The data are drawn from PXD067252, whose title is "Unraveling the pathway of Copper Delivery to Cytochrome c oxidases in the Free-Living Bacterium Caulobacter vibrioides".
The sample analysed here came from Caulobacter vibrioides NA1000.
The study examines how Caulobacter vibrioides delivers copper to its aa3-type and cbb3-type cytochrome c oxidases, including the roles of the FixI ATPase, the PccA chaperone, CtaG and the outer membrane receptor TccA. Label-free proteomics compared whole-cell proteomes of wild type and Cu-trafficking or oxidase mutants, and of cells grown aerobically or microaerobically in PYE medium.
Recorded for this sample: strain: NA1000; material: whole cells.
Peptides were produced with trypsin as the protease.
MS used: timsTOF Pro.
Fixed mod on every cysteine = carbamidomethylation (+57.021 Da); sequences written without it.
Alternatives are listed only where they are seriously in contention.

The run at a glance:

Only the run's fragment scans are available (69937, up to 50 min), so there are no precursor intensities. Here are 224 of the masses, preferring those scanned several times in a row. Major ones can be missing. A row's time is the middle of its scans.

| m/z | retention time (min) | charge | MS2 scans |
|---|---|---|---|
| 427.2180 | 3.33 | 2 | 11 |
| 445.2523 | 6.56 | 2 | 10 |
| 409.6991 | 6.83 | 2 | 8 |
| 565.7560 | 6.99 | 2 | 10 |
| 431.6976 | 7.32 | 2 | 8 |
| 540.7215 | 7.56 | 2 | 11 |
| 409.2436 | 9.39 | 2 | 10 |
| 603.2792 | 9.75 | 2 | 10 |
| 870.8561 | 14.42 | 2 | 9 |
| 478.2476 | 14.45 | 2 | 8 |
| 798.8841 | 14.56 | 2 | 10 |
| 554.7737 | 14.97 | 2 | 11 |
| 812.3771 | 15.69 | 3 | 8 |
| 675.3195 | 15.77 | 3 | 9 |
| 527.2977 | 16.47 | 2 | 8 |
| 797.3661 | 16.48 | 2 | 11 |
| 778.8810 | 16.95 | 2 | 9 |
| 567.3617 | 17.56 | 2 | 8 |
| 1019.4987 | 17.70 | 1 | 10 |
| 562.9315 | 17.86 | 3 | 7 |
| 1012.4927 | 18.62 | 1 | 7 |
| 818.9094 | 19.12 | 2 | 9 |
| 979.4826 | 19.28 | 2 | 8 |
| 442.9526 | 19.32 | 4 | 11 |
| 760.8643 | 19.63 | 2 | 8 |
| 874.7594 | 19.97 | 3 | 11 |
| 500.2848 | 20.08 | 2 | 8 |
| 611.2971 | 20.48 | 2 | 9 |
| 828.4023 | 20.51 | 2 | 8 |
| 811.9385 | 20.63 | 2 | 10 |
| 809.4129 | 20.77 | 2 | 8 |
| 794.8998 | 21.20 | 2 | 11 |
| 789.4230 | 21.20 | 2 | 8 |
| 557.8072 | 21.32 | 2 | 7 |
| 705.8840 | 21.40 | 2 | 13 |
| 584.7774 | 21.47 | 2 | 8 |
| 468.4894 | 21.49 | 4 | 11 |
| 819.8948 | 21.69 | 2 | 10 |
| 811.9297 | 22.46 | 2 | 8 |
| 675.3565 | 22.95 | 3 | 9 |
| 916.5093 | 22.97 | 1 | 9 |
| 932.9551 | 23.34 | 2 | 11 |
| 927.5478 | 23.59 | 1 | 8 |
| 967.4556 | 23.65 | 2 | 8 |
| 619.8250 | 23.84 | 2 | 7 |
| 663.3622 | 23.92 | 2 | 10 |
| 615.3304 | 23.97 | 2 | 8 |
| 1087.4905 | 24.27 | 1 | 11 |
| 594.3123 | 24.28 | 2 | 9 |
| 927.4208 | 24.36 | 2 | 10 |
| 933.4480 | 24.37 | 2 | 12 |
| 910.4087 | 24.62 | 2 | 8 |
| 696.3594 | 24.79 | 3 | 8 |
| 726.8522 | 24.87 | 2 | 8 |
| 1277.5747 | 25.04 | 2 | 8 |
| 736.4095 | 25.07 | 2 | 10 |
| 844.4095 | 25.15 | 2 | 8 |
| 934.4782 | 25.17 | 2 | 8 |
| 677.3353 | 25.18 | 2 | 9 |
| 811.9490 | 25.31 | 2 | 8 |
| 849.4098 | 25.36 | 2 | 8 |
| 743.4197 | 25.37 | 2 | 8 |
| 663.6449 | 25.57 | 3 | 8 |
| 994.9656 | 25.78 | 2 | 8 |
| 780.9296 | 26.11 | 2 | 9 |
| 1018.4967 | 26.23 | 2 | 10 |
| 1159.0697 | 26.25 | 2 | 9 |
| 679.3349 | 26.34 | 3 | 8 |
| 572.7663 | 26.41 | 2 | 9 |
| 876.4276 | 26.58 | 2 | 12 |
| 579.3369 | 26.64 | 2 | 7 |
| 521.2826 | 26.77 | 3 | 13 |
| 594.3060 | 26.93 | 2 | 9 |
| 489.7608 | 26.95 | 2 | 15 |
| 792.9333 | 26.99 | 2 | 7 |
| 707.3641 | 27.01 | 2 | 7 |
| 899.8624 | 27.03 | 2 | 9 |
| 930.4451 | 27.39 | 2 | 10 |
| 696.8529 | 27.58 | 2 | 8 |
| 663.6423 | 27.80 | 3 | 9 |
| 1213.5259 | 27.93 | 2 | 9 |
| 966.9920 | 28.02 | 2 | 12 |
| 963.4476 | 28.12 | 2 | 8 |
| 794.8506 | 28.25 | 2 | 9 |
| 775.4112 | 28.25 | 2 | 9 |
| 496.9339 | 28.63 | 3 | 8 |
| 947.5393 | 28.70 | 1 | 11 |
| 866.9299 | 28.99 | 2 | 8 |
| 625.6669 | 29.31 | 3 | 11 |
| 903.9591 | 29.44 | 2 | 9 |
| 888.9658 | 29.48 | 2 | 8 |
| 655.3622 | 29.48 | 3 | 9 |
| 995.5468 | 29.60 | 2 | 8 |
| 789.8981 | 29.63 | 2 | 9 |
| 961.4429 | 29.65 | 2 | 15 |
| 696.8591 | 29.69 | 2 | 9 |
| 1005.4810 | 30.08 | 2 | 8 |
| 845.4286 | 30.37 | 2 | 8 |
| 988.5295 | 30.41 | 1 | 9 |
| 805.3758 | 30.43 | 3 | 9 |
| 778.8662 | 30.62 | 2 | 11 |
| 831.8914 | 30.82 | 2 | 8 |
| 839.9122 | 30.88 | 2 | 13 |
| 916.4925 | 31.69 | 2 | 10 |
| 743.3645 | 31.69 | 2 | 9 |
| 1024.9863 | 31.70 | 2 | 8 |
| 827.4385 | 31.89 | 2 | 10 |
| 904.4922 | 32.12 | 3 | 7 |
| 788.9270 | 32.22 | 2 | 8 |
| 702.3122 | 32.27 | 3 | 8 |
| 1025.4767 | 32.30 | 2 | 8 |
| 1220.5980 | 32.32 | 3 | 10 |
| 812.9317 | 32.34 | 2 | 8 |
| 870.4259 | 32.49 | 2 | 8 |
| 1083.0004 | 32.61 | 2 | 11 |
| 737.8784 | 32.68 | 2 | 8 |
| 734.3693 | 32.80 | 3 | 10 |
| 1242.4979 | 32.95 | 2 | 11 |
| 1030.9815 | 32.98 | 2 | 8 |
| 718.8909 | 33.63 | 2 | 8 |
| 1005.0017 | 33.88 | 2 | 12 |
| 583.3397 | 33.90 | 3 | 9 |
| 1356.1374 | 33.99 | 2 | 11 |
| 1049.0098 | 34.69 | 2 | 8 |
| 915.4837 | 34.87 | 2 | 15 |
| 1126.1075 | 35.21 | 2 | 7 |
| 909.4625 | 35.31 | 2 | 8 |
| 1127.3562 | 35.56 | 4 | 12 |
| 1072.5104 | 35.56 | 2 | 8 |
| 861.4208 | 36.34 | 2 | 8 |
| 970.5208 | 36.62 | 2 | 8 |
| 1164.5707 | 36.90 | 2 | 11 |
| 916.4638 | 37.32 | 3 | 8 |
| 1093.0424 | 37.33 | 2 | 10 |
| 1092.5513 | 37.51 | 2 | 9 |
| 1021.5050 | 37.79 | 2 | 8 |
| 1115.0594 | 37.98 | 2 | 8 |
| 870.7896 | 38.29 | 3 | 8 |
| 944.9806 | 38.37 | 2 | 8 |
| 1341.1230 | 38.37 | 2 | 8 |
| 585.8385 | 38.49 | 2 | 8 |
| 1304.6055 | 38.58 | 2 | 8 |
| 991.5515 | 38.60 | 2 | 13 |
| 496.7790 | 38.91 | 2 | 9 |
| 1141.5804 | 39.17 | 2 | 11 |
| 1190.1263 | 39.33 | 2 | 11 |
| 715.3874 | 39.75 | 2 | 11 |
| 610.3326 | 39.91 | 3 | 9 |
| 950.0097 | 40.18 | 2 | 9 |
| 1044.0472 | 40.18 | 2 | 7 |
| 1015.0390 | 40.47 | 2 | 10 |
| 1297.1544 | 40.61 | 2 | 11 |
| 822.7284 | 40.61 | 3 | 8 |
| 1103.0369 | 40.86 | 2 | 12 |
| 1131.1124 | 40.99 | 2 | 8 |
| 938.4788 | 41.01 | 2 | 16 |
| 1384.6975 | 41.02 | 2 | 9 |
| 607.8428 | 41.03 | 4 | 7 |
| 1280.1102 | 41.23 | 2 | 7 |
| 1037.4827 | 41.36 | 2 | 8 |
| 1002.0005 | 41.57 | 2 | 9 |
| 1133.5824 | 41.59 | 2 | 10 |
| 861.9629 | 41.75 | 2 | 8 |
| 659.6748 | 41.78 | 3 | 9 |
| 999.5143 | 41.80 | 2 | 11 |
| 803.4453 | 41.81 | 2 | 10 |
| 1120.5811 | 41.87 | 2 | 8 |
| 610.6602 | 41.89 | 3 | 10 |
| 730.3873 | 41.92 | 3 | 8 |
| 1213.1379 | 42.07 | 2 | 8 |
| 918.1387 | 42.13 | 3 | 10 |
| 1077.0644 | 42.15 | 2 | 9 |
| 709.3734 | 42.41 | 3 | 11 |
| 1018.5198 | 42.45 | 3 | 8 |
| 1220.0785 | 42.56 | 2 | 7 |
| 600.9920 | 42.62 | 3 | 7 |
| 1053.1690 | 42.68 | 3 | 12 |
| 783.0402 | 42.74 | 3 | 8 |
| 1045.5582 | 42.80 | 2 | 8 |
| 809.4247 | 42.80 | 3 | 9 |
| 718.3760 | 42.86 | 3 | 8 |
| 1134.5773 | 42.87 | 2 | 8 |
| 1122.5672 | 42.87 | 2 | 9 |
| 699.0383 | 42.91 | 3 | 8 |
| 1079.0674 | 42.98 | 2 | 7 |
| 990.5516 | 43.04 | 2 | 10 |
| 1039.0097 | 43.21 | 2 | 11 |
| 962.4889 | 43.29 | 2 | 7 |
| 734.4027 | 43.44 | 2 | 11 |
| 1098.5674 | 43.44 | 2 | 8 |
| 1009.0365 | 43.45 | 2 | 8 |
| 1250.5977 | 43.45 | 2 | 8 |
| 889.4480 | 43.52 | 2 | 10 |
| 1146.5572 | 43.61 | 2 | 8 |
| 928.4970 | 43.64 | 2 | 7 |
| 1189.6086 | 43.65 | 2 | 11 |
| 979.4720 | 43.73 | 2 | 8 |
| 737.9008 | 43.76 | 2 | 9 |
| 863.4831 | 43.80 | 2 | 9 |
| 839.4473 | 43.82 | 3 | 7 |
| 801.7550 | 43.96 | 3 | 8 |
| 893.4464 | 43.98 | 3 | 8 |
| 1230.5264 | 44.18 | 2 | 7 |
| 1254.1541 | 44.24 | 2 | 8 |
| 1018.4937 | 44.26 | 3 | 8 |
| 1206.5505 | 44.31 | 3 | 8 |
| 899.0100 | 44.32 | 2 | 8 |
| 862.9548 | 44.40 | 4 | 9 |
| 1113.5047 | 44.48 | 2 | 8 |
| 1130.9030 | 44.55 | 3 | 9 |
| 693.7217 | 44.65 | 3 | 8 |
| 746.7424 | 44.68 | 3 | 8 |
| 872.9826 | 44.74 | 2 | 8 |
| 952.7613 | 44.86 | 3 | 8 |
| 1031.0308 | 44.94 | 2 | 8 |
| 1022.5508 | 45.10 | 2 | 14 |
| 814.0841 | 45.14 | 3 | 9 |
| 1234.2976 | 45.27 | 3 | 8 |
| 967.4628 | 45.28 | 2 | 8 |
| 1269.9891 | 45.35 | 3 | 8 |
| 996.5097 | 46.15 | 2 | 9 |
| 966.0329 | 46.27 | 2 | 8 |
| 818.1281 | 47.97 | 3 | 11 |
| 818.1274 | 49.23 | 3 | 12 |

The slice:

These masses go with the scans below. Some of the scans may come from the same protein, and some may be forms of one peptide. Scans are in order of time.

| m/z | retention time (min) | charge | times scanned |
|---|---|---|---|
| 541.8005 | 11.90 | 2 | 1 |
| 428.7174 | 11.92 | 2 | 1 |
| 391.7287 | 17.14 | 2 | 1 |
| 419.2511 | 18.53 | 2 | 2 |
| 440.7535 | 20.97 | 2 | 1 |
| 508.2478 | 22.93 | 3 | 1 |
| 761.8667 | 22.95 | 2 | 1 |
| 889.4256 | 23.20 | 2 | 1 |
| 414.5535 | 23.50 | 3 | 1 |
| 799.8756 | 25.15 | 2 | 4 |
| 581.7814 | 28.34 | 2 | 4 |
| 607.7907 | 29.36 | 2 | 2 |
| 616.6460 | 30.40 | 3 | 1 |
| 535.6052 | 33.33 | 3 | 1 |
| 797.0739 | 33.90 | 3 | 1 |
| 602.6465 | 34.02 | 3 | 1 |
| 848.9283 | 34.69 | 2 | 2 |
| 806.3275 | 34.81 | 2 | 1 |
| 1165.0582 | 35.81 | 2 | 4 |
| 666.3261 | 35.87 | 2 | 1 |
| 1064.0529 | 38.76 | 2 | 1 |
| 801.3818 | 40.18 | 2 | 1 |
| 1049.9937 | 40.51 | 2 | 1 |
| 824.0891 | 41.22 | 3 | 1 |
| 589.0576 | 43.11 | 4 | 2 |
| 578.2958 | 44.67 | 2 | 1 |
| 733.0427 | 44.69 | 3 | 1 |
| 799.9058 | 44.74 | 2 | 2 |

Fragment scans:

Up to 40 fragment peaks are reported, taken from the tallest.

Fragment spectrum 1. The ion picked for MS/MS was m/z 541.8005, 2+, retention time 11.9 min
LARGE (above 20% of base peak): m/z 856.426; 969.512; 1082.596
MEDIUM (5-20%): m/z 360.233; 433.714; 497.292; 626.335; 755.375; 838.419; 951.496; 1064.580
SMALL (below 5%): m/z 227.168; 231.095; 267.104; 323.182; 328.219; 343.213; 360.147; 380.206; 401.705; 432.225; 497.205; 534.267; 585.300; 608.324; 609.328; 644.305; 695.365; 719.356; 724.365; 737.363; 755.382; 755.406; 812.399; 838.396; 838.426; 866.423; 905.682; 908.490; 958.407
Fragment ions: {"y3 +GKR": 360.233, "y4 +H": 497.292, "y5 +E": 626.335, "y6 +E": 755.382, "y7 +T": 856.426, "y8 +L": 969.512, "b3 +ILT": 328.219, "b8": 908.490, "y3-NH3": 343.213, "y5-H2O": 608.324, "y6-H2O": 737.363, "y7-H2O": 838.419, "y8-H2O": 951.496, "p": 1082.596, "int TE": 231.095, "int HGK": 323.182}
Likeliest peptide: ILTEEHGKR (99%)
Source protein: Low-affinity zinc transport protein (CCNA_00323, A0A0H3C3B1)

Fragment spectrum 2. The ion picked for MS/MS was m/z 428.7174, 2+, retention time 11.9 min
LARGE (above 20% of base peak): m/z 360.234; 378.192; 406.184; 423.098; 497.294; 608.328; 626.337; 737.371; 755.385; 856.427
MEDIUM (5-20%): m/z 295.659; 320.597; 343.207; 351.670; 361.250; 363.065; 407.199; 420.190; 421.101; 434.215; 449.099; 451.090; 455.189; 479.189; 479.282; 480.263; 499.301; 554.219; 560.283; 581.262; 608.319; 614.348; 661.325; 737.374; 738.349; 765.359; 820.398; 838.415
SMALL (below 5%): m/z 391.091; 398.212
Against scan 1, this peptide measures about 226.17 Da lighter. Shared peaks include that scan's y3, y4, y5 and y6.
Fragment ions: {"y3 +GKR": 360.234, "y4 +H": 497.294, "y5 +E": 626.337, "y6 +E": 755.385, "y6^2": 378.192, "b5": 554.219, "y3-NH3": 343.207, "y4-H2O": 479.282, "y4-NH3": 480.263, "y5-H2O": 608.328, "y6-H2O": 737.371, "y6-NH3": 738.349, "b4-H2O": 479.189, "p": 856.427}
Likeliest peptide: TEEHGKR (99%)
Source protein: Low-affinity zinc transport protein (CCNA_00323, A0A0H3C3B1)

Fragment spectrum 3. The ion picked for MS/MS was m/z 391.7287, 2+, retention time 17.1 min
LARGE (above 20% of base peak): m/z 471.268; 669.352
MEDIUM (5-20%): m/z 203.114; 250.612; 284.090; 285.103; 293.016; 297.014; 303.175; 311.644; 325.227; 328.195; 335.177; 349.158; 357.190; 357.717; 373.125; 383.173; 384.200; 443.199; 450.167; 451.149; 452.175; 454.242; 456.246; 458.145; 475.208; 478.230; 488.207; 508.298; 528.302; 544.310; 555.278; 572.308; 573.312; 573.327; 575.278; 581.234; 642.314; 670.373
Fragment ions: {"y2 +QR": 303.175, "y4 +PA": 471.268, "y5 +T": 572.308, "y3-NH3": 357.190, "y4-NH3": 454.242, "y5-NH3": 555.278}
Likeliest peptide: IPTPAQR (90%)
Source protein: Thiol-disulfide oxidoreductase (CCNA_03698, A0A0H3CFP6)

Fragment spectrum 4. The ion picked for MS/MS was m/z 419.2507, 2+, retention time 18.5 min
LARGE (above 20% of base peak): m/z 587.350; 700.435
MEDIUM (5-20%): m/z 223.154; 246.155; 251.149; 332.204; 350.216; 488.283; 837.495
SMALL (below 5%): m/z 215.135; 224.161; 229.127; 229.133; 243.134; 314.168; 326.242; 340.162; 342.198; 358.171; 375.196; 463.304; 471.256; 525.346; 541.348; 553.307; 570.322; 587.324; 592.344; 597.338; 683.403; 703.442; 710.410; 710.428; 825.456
Fragment ions: {"y2 +AR": 246.155, "y3 +E": 375.196, "y4 +I": 488.283, "y5 +V": 587.350, "y6 +I": 700.435, "b2 +HI": 251.149, "b3 +V": 350.216, "b4 +I": 463.304, "b5 +E": 592.344, "y2-NH3": 229.127, "y3-NH3": 358.171, "y4-NH3": 471.256, "y5-NH3": 570.322, "y6-NH3": 683.403, "b3-H2O": 332.204, "a2": 223.154, "p": 837.495, "int IE": 243.134, "int IEA": 314.168, "int IVI": 326.242}
Likeliest peptide: HIVIEAR (99%)
Source protein: histidine kinase (CCNA_00248, A0A0H3C350)

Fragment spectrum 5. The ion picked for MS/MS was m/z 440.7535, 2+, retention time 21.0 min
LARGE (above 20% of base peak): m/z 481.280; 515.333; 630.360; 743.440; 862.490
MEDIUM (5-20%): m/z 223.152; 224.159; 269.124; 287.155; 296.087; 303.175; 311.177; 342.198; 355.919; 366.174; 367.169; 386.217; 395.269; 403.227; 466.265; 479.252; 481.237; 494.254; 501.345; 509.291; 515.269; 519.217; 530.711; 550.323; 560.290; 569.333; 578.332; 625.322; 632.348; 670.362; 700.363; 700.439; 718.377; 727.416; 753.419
Fragment ions: {"y2 +QR": 303.175, "y4 +LV": 515.333, "y5 +D": 630.360, "y6 +L": 743.440, "b3 +HLD": 366.174, "b4 +L": 479.252, "b5 +V": 578.332, "a2": 223.152}
Likeliest peptide: HLDLVQR (95%)
Source protein: D-xylonate dehydratase (xylD, Q9A9Z2)

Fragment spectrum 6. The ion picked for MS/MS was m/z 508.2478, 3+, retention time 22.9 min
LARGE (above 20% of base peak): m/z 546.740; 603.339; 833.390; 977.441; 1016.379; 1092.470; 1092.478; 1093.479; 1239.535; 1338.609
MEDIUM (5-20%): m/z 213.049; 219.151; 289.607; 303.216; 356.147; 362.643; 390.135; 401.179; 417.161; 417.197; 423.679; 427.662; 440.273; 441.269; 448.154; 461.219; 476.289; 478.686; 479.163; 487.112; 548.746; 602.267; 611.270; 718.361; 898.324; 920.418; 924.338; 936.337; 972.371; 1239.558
Fragment ions: {"y2 +KR": 303.216, "y3 +H": 440.273, "y4 +Y": 603.339, "y5 +D": 718.361, "y6 +D": 833.390, "y6^2": 417.197, "y7 +S": 920.418, "y8 +G": 977.441, "y9 +D": 1092.470, "y9^2": 546.740, "y10 +F": 1239.535, "y11 +V": 1338.609, "y10-H2O^2": 611.270}
Likeliest peptide: AIVFDGSDDYHKR (99%)
Source protein: D-xylonate dehydratase (xylD, Q9A9Z2)

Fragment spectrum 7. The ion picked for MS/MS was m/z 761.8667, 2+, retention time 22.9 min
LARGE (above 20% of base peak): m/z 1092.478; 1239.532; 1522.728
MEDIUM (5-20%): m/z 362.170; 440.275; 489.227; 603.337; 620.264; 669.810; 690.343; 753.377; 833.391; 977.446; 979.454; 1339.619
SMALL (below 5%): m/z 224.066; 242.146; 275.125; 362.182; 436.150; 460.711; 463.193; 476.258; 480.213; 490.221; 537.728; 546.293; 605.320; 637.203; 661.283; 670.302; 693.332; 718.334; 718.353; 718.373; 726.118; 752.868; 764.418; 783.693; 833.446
The same neutral mass as scan 6, in a different charge state and at about the same time. The peaks in common include scan 6's y3, y4, y5, y6, y8, y9 and y10.
Fragment ions: {"y3 +HKR": 440.275, "y4 +Y": 603.337, "y5 +D": 718.353, "y6 +D": 833.391, "y7^2 +S": 460.711, "y8 +G": 977.446, "y8^2": 489.227, "y9 +D": 1092.478, "y10 +F": 1239.532, "y10^2": 620.264, "y11^2 +V": 669.810, "b5": 546.293, "b7 +GS": 690.343, "y8-H2O^2": 480.213, "y9-H2O^2": 537.728, "y11-NH3^2": 661.283, "p-H2O^2": 752.868, "p": 1522.728, "int VFD": 362.170, "p-H2O^2 iso1": 753.377}
Likeliest peptide: AIVFDGSDDYHKR (99%)
Source protein: D-xylonate dehydratase (xylD, Q9A9Z2)

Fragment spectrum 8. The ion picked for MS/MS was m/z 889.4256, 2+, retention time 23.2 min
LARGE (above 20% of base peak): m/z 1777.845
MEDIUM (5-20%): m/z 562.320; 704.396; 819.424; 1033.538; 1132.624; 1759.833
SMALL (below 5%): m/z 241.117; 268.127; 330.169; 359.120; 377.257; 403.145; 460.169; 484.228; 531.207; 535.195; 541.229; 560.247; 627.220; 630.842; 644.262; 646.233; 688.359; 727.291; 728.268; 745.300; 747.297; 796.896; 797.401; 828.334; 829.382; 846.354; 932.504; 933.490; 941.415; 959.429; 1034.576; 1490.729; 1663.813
Fragment ions: none made
Likeliest peptide: none found

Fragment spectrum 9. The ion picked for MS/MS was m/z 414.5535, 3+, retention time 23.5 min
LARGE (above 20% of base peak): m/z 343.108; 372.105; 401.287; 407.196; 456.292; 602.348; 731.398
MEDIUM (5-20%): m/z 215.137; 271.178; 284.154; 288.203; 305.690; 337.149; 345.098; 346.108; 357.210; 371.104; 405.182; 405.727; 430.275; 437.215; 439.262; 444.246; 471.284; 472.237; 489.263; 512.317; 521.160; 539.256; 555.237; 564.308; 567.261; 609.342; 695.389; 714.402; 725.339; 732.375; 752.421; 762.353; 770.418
Fragment ions: {"y2 +IR": 288.203, "y3 +L": 401.287, "y4 +E[-18.0106]": 512.317, "y8": 770.418, "b3 +KLD": 357.210, "b4 +D": 472.237, "y2-NH3": 271.178, "y7-H2O": 695.389, "a4": 444.246}
Likeliest peptide: KLDDGGGSE[-18.0106]LIR (30%); KLDDGGGS[-18.0106]ELIR (10%)
Source protein: Regulatory protein VirG (CCNA_01240, A0A0H3C6V8), if the peptide is right

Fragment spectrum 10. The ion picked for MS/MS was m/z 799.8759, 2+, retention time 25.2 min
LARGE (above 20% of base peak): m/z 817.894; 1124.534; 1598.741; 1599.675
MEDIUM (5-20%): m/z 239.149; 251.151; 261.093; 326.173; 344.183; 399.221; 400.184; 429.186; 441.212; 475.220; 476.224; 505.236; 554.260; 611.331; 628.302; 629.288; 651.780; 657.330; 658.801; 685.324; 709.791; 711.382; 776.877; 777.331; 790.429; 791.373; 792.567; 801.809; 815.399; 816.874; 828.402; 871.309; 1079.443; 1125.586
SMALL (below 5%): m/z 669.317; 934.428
Fragment ions: {"y3 +HER": 441.212, "y5 +AV": 611.331, "y10": 1124.534, "y11^2 +M": 628.302, "b3 +LTE": 344.183, "b4 +M": 475.220, "y9-H2O^2": 505.236, "b3-H2O": 326.173, "b5-H2O": 554.260, "p-NH3^2": 791.373}
Likeliest peptide: LTEMPEATDAVHER (90%)
Source protein: histidine kinase (CCNA_00248, A0A0H3C350)

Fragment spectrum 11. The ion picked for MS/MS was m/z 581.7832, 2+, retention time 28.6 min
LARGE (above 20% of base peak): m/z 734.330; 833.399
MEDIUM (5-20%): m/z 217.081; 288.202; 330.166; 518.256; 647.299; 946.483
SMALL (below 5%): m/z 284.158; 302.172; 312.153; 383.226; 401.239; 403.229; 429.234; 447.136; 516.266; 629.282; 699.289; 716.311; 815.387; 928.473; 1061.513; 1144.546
Fragment ions: {"y2 +LR": 288.202, "y3 +D": 403.229, "y4 +D": 518.256, "y5 +E": 647.299, "y6 +S": 734.330, "y7 +V": 833.399, "y8 +L": 946.483, "y9 +D": 1061.513, "b2 +TD": 217.081, "b3 +L": 330.166, "b4 +V": 429.234, "b5 +S": 516.266, "y5-H2O": 629.282, "y7-H2O": 815.387, "y8-H2O": 928.473, "b3-H2O": 312.153, "a3": 302.172, "a4": 401.239, "int SEDD": 447.136}
Likeliest peptide: TDLVSEDDLR (99%)
Source protein: Low-affinity zinc transport protein (CCNA_00323, A0A0H3C3B1)

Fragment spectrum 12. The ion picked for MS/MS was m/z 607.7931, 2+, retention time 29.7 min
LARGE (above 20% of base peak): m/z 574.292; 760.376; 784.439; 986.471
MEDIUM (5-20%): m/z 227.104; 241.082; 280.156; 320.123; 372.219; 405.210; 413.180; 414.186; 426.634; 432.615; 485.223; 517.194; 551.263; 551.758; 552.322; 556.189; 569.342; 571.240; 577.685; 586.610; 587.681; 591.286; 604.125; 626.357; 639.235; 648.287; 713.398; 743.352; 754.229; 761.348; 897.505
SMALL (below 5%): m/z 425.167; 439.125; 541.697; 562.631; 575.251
Fragment ions: {"y5": 574.292, "y6 +W": 760.376, "y8 +PE": 986.471, "y6-NH3": 743.352, "y8-NH3^2": 485.223, "int PE": 227.104, "int PEW": 413.180}
Likeliest peptide: LDPEWGEVNR (90%)
Source protein: Penicillin acylase (CCNA_01077, A0A0H3C741)

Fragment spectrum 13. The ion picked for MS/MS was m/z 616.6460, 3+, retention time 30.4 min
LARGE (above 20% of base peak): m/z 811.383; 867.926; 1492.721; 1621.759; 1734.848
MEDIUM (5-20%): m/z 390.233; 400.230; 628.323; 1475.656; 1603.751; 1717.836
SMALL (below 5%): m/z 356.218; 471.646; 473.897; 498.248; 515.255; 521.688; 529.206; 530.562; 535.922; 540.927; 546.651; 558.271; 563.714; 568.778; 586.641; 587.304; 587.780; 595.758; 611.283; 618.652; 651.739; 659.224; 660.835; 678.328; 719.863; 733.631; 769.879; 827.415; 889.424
Fragment ions: {"y3 +KDK": 390.233, "y9^2": 587.304, "y10^2 +F": 660.835, "y12 +GD": 1492.721, "y12^3": 498.248, "y13 +E": 1621.759, "y13^2": 811.383, "y14 +L": 1734.848, "y14^2": 867.926, "b3 +ILE": 356.218, "y13-H2O": 1603.751}
Likeliest peptide: ILEGDFQRPWTDKDK (90%)
Source protein: Low-affinity zinc transport protein (CCNA_00323, A0A0H3C3B1)

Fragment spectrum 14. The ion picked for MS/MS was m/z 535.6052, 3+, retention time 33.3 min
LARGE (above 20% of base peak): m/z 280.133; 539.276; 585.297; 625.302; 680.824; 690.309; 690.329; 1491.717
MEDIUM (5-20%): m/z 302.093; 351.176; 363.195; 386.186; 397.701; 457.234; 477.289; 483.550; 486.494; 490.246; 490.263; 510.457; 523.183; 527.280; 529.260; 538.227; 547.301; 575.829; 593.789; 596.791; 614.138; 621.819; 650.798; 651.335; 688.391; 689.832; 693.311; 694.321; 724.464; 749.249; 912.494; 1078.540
Relative to scan 13, the neutral mass is about 243.12 Da lighter. Shifted by that mass, divided by the ion's charge: scan 13's y10^2 to 539.276 (y8^2 here), y13^2 to 689.832 (y11^2 here), y14 to 1491.717 (y12 here).
Fragment ions: {"y8^2": 539.276, "y9^2 +D": 596.791, "y10^2 +G": 625.302, "y11^2 +E": 689.832, "y12 +L": 1491.717, "b10^2": 621.819, "y7-NH3^2": 457.234, "y11-H2O^2": 680.824}
Likeliest peptide: ILEGDFQRPWTDK (99%)
Source protein: Low-affinity zinc transport protein (CCNA_00323, A0A0H3C3B1)

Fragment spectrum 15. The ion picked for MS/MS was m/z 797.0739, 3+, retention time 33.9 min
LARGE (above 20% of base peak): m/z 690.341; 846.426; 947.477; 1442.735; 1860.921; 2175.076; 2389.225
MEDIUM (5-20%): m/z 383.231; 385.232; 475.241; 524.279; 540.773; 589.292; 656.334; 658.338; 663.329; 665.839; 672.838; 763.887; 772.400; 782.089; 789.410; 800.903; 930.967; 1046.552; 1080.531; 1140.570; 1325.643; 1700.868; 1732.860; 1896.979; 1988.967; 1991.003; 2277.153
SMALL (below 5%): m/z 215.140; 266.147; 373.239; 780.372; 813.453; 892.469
Fragment ions: {"y5": 589.292, "y6 +T": 690.341, "y7 +V": 789.410, "y8 +G": 846.426, "y9 +T": 947.477, "y10 +V": 1046.552, "y16": 1732.860, "y17 +Q": 1860.921, "y17^2": 930.967, "y18 +Q": 1988.967, "y20 +SV": 2175.076, "b2 +IT": 215.140, "b7": 813.453, "b13": 1442.735, "b14^2 +T": 772.400, "b15^2 +G": 800.903, "y15-NH3^2": 780.372, "b4-H2O": 383.231, "b12-H2O": 1325.643, "b12-H2O^2": 663.329, "b14-NH3^2": 763.887, "b18-NH3": 1896.979}
Likeliest peptide: ITSVQQRPNDGFVTGVTLEDGR (99%)
Source protein: Tryptophan halogenase (CCNA_02896, A0A0H3CBS9)

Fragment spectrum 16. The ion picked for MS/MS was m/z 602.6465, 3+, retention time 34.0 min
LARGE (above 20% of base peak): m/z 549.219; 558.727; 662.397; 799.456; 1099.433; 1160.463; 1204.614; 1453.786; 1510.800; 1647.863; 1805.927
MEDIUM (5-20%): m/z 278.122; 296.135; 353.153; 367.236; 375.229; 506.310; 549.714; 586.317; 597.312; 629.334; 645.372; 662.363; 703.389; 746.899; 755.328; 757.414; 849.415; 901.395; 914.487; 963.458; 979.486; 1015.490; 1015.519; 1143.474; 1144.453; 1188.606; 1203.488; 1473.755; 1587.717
Fragment ions: {"y4": 506.310, "y6 +GV": 662.397, "y7 +H": 799.456, "y8 +D": 914.487, "y9 +T": 1015.519, "y11^2 +LE": 629.334, "y13 +PV": 1453.786, "y14 +G": 1510.800, "y15 +H": 1647.863, "b3 +SAH": 296.135, "b4 +G": 353.153, "b7 +PVL": 662.363, "y6-NH3": 645.372, "y14-H2O^2": 746.899, "b3-H2O": 278.122, "p": 1805.927, "int GPVL": 367.236}
Likeliest peptide: SAHGPVLETDHGVFAIR (99%)
Source protein: Penicillin acylase (CCNA_01077, A0A0H3C741)

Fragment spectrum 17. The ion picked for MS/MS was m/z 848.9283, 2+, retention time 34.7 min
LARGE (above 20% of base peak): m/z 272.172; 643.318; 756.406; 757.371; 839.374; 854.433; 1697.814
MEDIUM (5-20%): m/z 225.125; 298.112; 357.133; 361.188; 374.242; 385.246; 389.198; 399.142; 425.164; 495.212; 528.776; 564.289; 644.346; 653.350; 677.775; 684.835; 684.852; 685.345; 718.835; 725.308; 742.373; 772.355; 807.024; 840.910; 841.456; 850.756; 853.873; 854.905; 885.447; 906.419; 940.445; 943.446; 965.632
Fragment ions: {"y2 +PR": 272.172, "y5 +QQD": 643.318, "y6 +L": 756.406, "y7 +E": 885.447}
Likeliest peptide: ALVENLDGELQQDPR (90%)
Source protein: Tryptophan halogenase (CCNA_02896, A0A0H3CBS9)

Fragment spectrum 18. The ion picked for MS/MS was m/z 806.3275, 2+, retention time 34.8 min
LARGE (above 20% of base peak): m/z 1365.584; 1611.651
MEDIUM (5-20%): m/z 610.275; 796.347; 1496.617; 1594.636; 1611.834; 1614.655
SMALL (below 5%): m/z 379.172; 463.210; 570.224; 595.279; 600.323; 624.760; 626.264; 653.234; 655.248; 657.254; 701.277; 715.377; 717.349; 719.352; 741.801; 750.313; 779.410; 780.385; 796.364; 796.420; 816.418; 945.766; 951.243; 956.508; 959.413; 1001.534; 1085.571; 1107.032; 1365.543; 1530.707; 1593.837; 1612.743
Fragment ions: {"y3 +CQR": 463.210, "y4 +F": 610.275, "y5 +W": 796.364, "y6 +Y": 959.413, "y10": 1365.584, "y11 +M": 1496.617, "b6": 653.234, "b10^2": 655.248, "y9-NH3^2": 626.264, "p": 1611.651, "int YWFC": 657.254}
Likeliest peptide: DMPGDHYWFCQR (99%)
Source protein: DnaJ domain protein (CCNA_03105, A0A0H3CDY5)

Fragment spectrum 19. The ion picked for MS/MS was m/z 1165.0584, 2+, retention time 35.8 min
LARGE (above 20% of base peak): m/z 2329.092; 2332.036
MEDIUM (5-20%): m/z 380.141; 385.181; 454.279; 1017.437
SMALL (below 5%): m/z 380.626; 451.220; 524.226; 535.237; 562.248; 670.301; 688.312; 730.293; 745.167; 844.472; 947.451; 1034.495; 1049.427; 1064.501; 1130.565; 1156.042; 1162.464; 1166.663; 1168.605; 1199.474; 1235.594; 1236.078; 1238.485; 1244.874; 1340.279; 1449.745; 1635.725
Fragment ions: none made
Likeliest peptide: unknown

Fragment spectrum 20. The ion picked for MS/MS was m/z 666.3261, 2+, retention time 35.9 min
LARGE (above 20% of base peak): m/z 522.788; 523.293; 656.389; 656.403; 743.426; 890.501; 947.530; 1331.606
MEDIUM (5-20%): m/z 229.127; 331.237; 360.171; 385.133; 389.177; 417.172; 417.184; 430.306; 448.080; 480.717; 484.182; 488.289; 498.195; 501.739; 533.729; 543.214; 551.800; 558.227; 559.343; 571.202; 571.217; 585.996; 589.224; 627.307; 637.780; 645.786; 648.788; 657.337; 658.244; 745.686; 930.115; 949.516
Fragment ions: {"y3 +LAK": 331.237, "y4 +V": 430.306, "y5 +E": 559.343, "y6 +P": 656.403, "y7 +S": 743.426, "y8 +F": 890.501, "y9 +G": 947.530, "y10^2 +P": 522.788, "b4": 385.133, "b6 +GF": 589.224, "b6-H2O": 571.217, "b7-H2O": 658.244, "y10^2 iso1": 523.293}
Likeliest peptide: DDGPGFSPEVLAK (99%)
Source protein: histidine kinase (CCNA_00248, A0A0H3C350)

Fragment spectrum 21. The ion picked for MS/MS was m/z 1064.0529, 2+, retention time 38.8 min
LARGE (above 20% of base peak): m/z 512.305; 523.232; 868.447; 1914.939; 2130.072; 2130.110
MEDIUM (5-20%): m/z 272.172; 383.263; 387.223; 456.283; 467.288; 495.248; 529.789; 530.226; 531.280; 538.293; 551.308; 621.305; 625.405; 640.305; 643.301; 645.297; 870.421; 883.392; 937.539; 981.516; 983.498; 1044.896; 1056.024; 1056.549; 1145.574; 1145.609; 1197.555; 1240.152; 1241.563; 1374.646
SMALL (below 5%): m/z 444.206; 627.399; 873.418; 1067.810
Fragment ions: {"y2 +PR": 272.172, "y5 +PCN": 643.301, "y7 +PK": 868.447, "y8 +L": 981.516, "y11 +DDY": 1374.646, "y17": 1914.939, "b4": 383.263, "b5 +E": 512.305, "b10": 983.498, "y10-H2O^2": 621.305}
Likeliest peptide: IVGLELGADDYLPKPCNPR (99%)
Source protein: Regulatory protein VirG (CCNA_01240, A0A0H3C6V8)

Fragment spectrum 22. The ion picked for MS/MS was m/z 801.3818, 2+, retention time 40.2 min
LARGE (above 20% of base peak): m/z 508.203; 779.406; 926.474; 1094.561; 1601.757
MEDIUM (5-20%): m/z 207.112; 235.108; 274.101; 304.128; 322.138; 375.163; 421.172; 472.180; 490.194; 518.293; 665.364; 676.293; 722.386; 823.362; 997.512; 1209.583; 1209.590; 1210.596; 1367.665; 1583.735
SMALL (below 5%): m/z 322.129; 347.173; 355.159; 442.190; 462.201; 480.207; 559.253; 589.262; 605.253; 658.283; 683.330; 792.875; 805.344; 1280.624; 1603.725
Fragment ions: none made
Likeliest peptide: unassigned

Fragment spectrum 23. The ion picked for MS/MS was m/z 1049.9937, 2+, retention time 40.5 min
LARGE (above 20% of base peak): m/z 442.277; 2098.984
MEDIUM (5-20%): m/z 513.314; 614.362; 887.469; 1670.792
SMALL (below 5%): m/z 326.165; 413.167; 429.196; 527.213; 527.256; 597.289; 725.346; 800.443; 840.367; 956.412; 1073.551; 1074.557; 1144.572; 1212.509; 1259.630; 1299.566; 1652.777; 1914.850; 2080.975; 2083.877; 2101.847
Fragment ions: {"y4": 442.277, "y5 +A": 513.314, "y6 +T": 614.362, "y7 +W": 800.443, "y8 +S": 887.469, "y9 +W": 1073.551, "y10 +A": 1144.572, "y11 +D": 1259.630, "y15": 1670.792, "y17 +DE": 1914.850, "b4": 429.196, "b6 +PA": 597.289, "b7 +Q": 725.346, "b8 +D": 840.367, "b11 +DAW": 1212.509, "b12 +S": 1299.566, "y15-H2O": 1652.777, "p": 2098.984, "int ADEP": 413.167, "int PAQDD": 527.213}
Likeliest peptide: LADEPAQDDAWSWTAPGLR (99%)
Source protein: histidine kinase (CCNA_00248, A0A0H3C350)

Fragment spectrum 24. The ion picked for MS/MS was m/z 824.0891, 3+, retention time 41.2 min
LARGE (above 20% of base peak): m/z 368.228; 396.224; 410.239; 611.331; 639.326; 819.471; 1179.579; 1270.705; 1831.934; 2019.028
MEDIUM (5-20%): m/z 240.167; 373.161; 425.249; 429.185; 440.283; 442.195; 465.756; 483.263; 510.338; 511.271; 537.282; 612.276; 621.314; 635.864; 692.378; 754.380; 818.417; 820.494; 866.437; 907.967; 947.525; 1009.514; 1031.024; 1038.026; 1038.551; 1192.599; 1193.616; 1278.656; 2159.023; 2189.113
Fragment ions: {"y4": 510.338, "y7 +PPD": 819.471, "y7^2": 410.239, "y8 +Q": 947.525, "y10 +NM": 1192.599, "y17": 1831.934, "y18^2 +W": 1009.514, "y19^2 +G": 1038.026, "b5": 396.224, "b7 +GW": 639.326, "b13": 1179.579, "b14 +V": 1278.656, "y8-NH3^2": 465.756, "y17-NH3^2": 907.967, "b7-H2O": 621.314, "a5": 368.228, "a7": 611.331, "p-NH3^3": 818.417, "int PGSAE": 442.195}
Likeliest peptide: GAGPIGWPGSAEVVNMQPPDHLLK (90%)
Source protein: D-xylonate dehydratase (xylD, Q9A9Z2)

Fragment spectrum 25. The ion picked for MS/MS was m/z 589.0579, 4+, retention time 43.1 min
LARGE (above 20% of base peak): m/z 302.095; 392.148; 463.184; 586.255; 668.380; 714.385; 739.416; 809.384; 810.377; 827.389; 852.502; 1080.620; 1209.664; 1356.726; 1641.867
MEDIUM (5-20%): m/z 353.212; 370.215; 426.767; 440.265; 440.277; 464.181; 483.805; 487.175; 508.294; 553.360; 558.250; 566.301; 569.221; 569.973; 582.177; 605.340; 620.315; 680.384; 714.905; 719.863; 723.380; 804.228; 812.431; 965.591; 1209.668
Fragment ions: {"y3 +HKR": 440.277, "y4 +I": 553.360, "y5 +D": 668.380, "y6 +A": 739.416, "y6^2": 370.215, "y7 +L": 852.502, "y8 +I": 965.591, "y9 +D": 1080.620, "y10 +E": 1209.664, "y10^2": 605.340, "y11 +F": 1356.726, "y12^2 +A": 714.385, "y14 +DV": 1641.867, "b8": 827.389, "y14-H2O^2": 812.431, "b5-H2O": 508.294, "b6-NH3": 566.301, "b8-H2O": 809.384, "b8-NH3": 810.377, "int FED": 392.148, "int AFED": 463.184}
Likeliest peptide: QLVGQGEDVAFEDILADIHKR (99%)
Source protein: Cytidylate kinase (cmk, B8H6A7)

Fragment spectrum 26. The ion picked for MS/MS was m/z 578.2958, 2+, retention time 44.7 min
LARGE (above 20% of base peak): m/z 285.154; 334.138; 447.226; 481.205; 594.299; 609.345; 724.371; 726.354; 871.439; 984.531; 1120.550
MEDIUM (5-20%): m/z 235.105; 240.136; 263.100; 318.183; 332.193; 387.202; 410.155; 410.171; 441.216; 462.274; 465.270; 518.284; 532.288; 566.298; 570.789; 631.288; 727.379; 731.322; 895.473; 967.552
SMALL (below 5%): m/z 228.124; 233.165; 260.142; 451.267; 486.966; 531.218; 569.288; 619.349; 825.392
Fragment ions: {"y4": 462.274, "y5 +F": 609.345, "y6 +D": 724.371, "y7 +F": 871.439, "y8 +L": 984.531, "b3 +GNL": 285.154, "y2-H2O": 260.142, "p-H2O^2": 569.288, "int DFA": 334.138, "int FDF": 410.171, "int DFAI": 447.226, "int FDFA": 481.205}
Likeliest peptide: GNLFDFAIMK (99%)
Source protein: D-xylonate dehydratase (xylD, Q9A9Z2)

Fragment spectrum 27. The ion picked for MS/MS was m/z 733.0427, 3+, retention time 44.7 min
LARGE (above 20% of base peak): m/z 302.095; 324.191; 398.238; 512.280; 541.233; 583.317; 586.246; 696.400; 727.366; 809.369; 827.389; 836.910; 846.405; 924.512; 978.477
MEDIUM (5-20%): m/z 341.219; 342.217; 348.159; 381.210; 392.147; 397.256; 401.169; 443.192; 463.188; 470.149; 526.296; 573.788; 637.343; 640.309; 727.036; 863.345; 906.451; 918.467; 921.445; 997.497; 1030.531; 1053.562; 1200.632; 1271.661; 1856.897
Relative to scan 25, the neutral mass is about 156.10 Da lighter. Shared peaks include scan 25's b8. Shifted by that mass: scan 25's y4 to 397.256 (y3 here), y5 to 512.280 (y4 here), y7 to 696.400 (y6 here), y9 to 924.512 (y8 here), y10 to 1053.562 (y9 here).
Fragment ions: {"y3 +IHK": 397.256, "y4 +D": 512.280, "y6 +LA": 696.400, "y8 +DI": 924.512, "y9 +E": 1053.562, "y10 +F": 1200.632, "y11 +A": 1271.661, "y17": 1856.897, "y18^2 +V": 978.477, "b3 +QLV": 341.219, "b4 +G": 398.238, "b5 +Q": 526.296, "b6 +G": 583.317, "b8 +ED": 827.389, "b10 +VA": 997.497, "b3-NH3": 324.191, "b4-NH3": 381.210, "b8-H2O": 809.369, "p-H2O^3": 727.036, "p-NH3^3": 727.366, "int GED": 302.095, "int FED": 392.147, "int GEDV": 401.169}
Likeliest peptide: QLVGQGEDVAFEDILADIHK (99%)
Source protein: Cytidylate kinase (cmk, B8H6A7)

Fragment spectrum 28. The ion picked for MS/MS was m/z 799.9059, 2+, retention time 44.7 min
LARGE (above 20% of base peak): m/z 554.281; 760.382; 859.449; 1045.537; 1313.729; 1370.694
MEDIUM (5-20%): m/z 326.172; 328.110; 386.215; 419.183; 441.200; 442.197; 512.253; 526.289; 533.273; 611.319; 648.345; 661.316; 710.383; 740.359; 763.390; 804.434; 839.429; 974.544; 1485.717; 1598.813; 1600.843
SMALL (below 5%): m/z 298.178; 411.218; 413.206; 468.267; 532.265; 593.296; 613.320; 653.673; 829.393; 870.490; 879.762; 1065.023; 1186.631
Fragment ions: {"y3 +EDR": 419.183, "y4 +I": 532.265, "y5 +E": 661.316, "y6 +V": 760.382, "y7 +V": 859.449, "y8 +W": 1045.537, "y11 +PDI": 1370.694, "y12 +D": 1485.717, "b3 +IDP": 326.172, "b4 +D": 441.200, "b5 +I": 554.281, "b6 +W": 740.359, "b7 +V": 839.429, "a3": 298.178, "a5": 526.289, "p": 1598.813, "int PDIW": 512.253, "int PDIWV": 611.319, "int PDIWVV": 710.383}
Likeliest peptide: IDPDIWVVEIEDR (99%)
Source protein: DUF1491 domain-containing protein (CCNA_01118, A0A0H3C766)

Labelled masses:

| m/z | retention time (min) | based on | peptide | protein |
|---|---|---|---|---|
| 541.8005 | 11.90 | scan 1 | ILTEEHGKR | Low-affinity zinc transport protein (A0A0H3C3B1) |
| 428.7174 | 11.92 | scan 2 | TEEHGKR | Low-affinity zinc transport protein (A0A0H3C3B1) |
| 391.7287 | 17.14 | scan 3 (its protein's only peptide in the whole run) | IPTPAQR | Thiol-disulfide oxidoreductase (A0A0H3CFP6) (rests on one peptide) |
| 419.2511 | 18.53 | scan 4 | HIVIEAR | histidine kinase (A0A0H3C350) |
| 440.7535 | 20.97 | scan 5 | HLDLVQR | xylD |
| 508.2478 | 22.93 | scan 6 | AIVFDGSDDYHKR | xylD |
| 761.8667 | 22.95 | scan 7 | AIVFDGSDDYHKR | xylD |
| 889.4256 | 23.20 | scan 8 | unknown | - |
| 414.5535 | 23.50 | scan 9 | KLDDGGGSE[-18.0106]LIR (only a guess) | Regulatory protein VirG (A0A0H3C6V8), if the peptide is right |
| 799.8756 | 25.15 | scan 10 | LTEMPEATDAVHER | histidine kinase (A0A0H3C350) |
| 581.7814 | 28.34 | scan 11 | TDLVSEDDLR | Low-affinity zinc transport protein (A0A0H3C3B1) |
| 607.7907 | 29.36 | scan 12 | LDPEWGEVNR | Penicillin acylase (A0A0H3C741) |
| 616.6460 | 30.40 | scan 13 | ILEGDFQRPWTDKDK | Low-affinity zinc transport protein (A0A0H3C3B1) |
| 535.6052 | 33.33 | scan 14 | ILEGDFQRPWTDK | Low-affinity zinc transport protein (A0A0H3C3B1) |
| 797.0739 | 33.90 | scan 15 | ITSVQQRPNDGFVTGVTLEDGR | Tryptophan halogenase (A0A0H3CBS9) |
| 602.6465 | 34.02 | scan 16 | SAHGPVLETDHGVFAIR | Penicillin acylase (A0A0H3C741) |
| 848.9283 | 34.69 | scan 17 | ALVENLDGELQQDPR | Tryptophan halogenase (A0A0H3CBS9) |
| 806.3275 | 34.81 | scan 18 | DMPGDHYWFCQR | DnaJ domain protein (A0A0H3CDY5) |
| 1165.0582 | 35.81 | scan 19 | unknown | - |
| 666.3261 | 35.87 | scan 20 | DDGPGFSPEVLAK | histidine kinase (A0A0H3C350) |
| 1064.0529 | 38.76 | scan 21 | IVGLELGADDYLPKPCNPR | Regulatory protein VirG (A0A0H3C6V8) |
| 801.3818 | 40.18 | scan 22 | unknown | - |
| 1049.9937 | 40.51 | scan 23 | LADEPAQDDAWSWTAPGLR | histidine kinase (A0A0H3C350) |
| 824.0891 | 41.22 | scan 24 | GAGPIGWPGSAEVVNMQPPDHLLK | xylD |
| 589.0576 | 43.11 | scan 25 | QLVGQGEDVAFEDILADIHKR | cmk |
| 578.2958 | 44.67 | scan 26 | GNLFDFAIMK | xylD |
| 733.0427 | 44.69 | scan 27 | QLVGQGEDVAFEDILADIHK | cmk |
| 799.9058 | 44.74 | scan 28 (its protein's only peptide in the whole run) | IDPDIWVVEIEDR | DUF1491 domain-containing protein (A0A0H3C766) (rests on one peptide) |

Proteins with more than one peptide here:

- Scans 1, 2, 11, 13 and 14: 5 peptides of Low-affinity zinc transport protein (CCNA_00323, A0A0H3C3B1). These scans cover residues 31-39, 163-172 and 325-339 of its 365 residues.
- Scans 4, 10, 20 and 23: 4 peptides of histidine kinase (CCNA_00248, A0A0H3C350). These scans cover residues 21-39, 294-307 and 378-397 of its 466 residues.
- Scans 5, 6, 7, 24 and 26: 4 peptides of D-xylonate dehydratase (xylD, Q9A9Z2). These scans cover residues 68-74, 391-400, 426-438 and 456-479 of its 595 residues.
- Scans 12 and 16: 2 peptides of Penicillin acylase (CCNA_01077, A0A0H3C741). These scans cover residues 323-339 and 586-595 of its 700 residues.
- Scans 15 and 17: 2 peptides of Tryptophan halogenase (CCNA_02896, A0A0H3CBS9). These scans cover residues 185-206 and 297-311 of its 502 residues.
- Scans 25 and 27: 2 peptides of Cytidylate kinase (cmk, B8H6A7). These scans cover residues 145-165 of its 213 residues.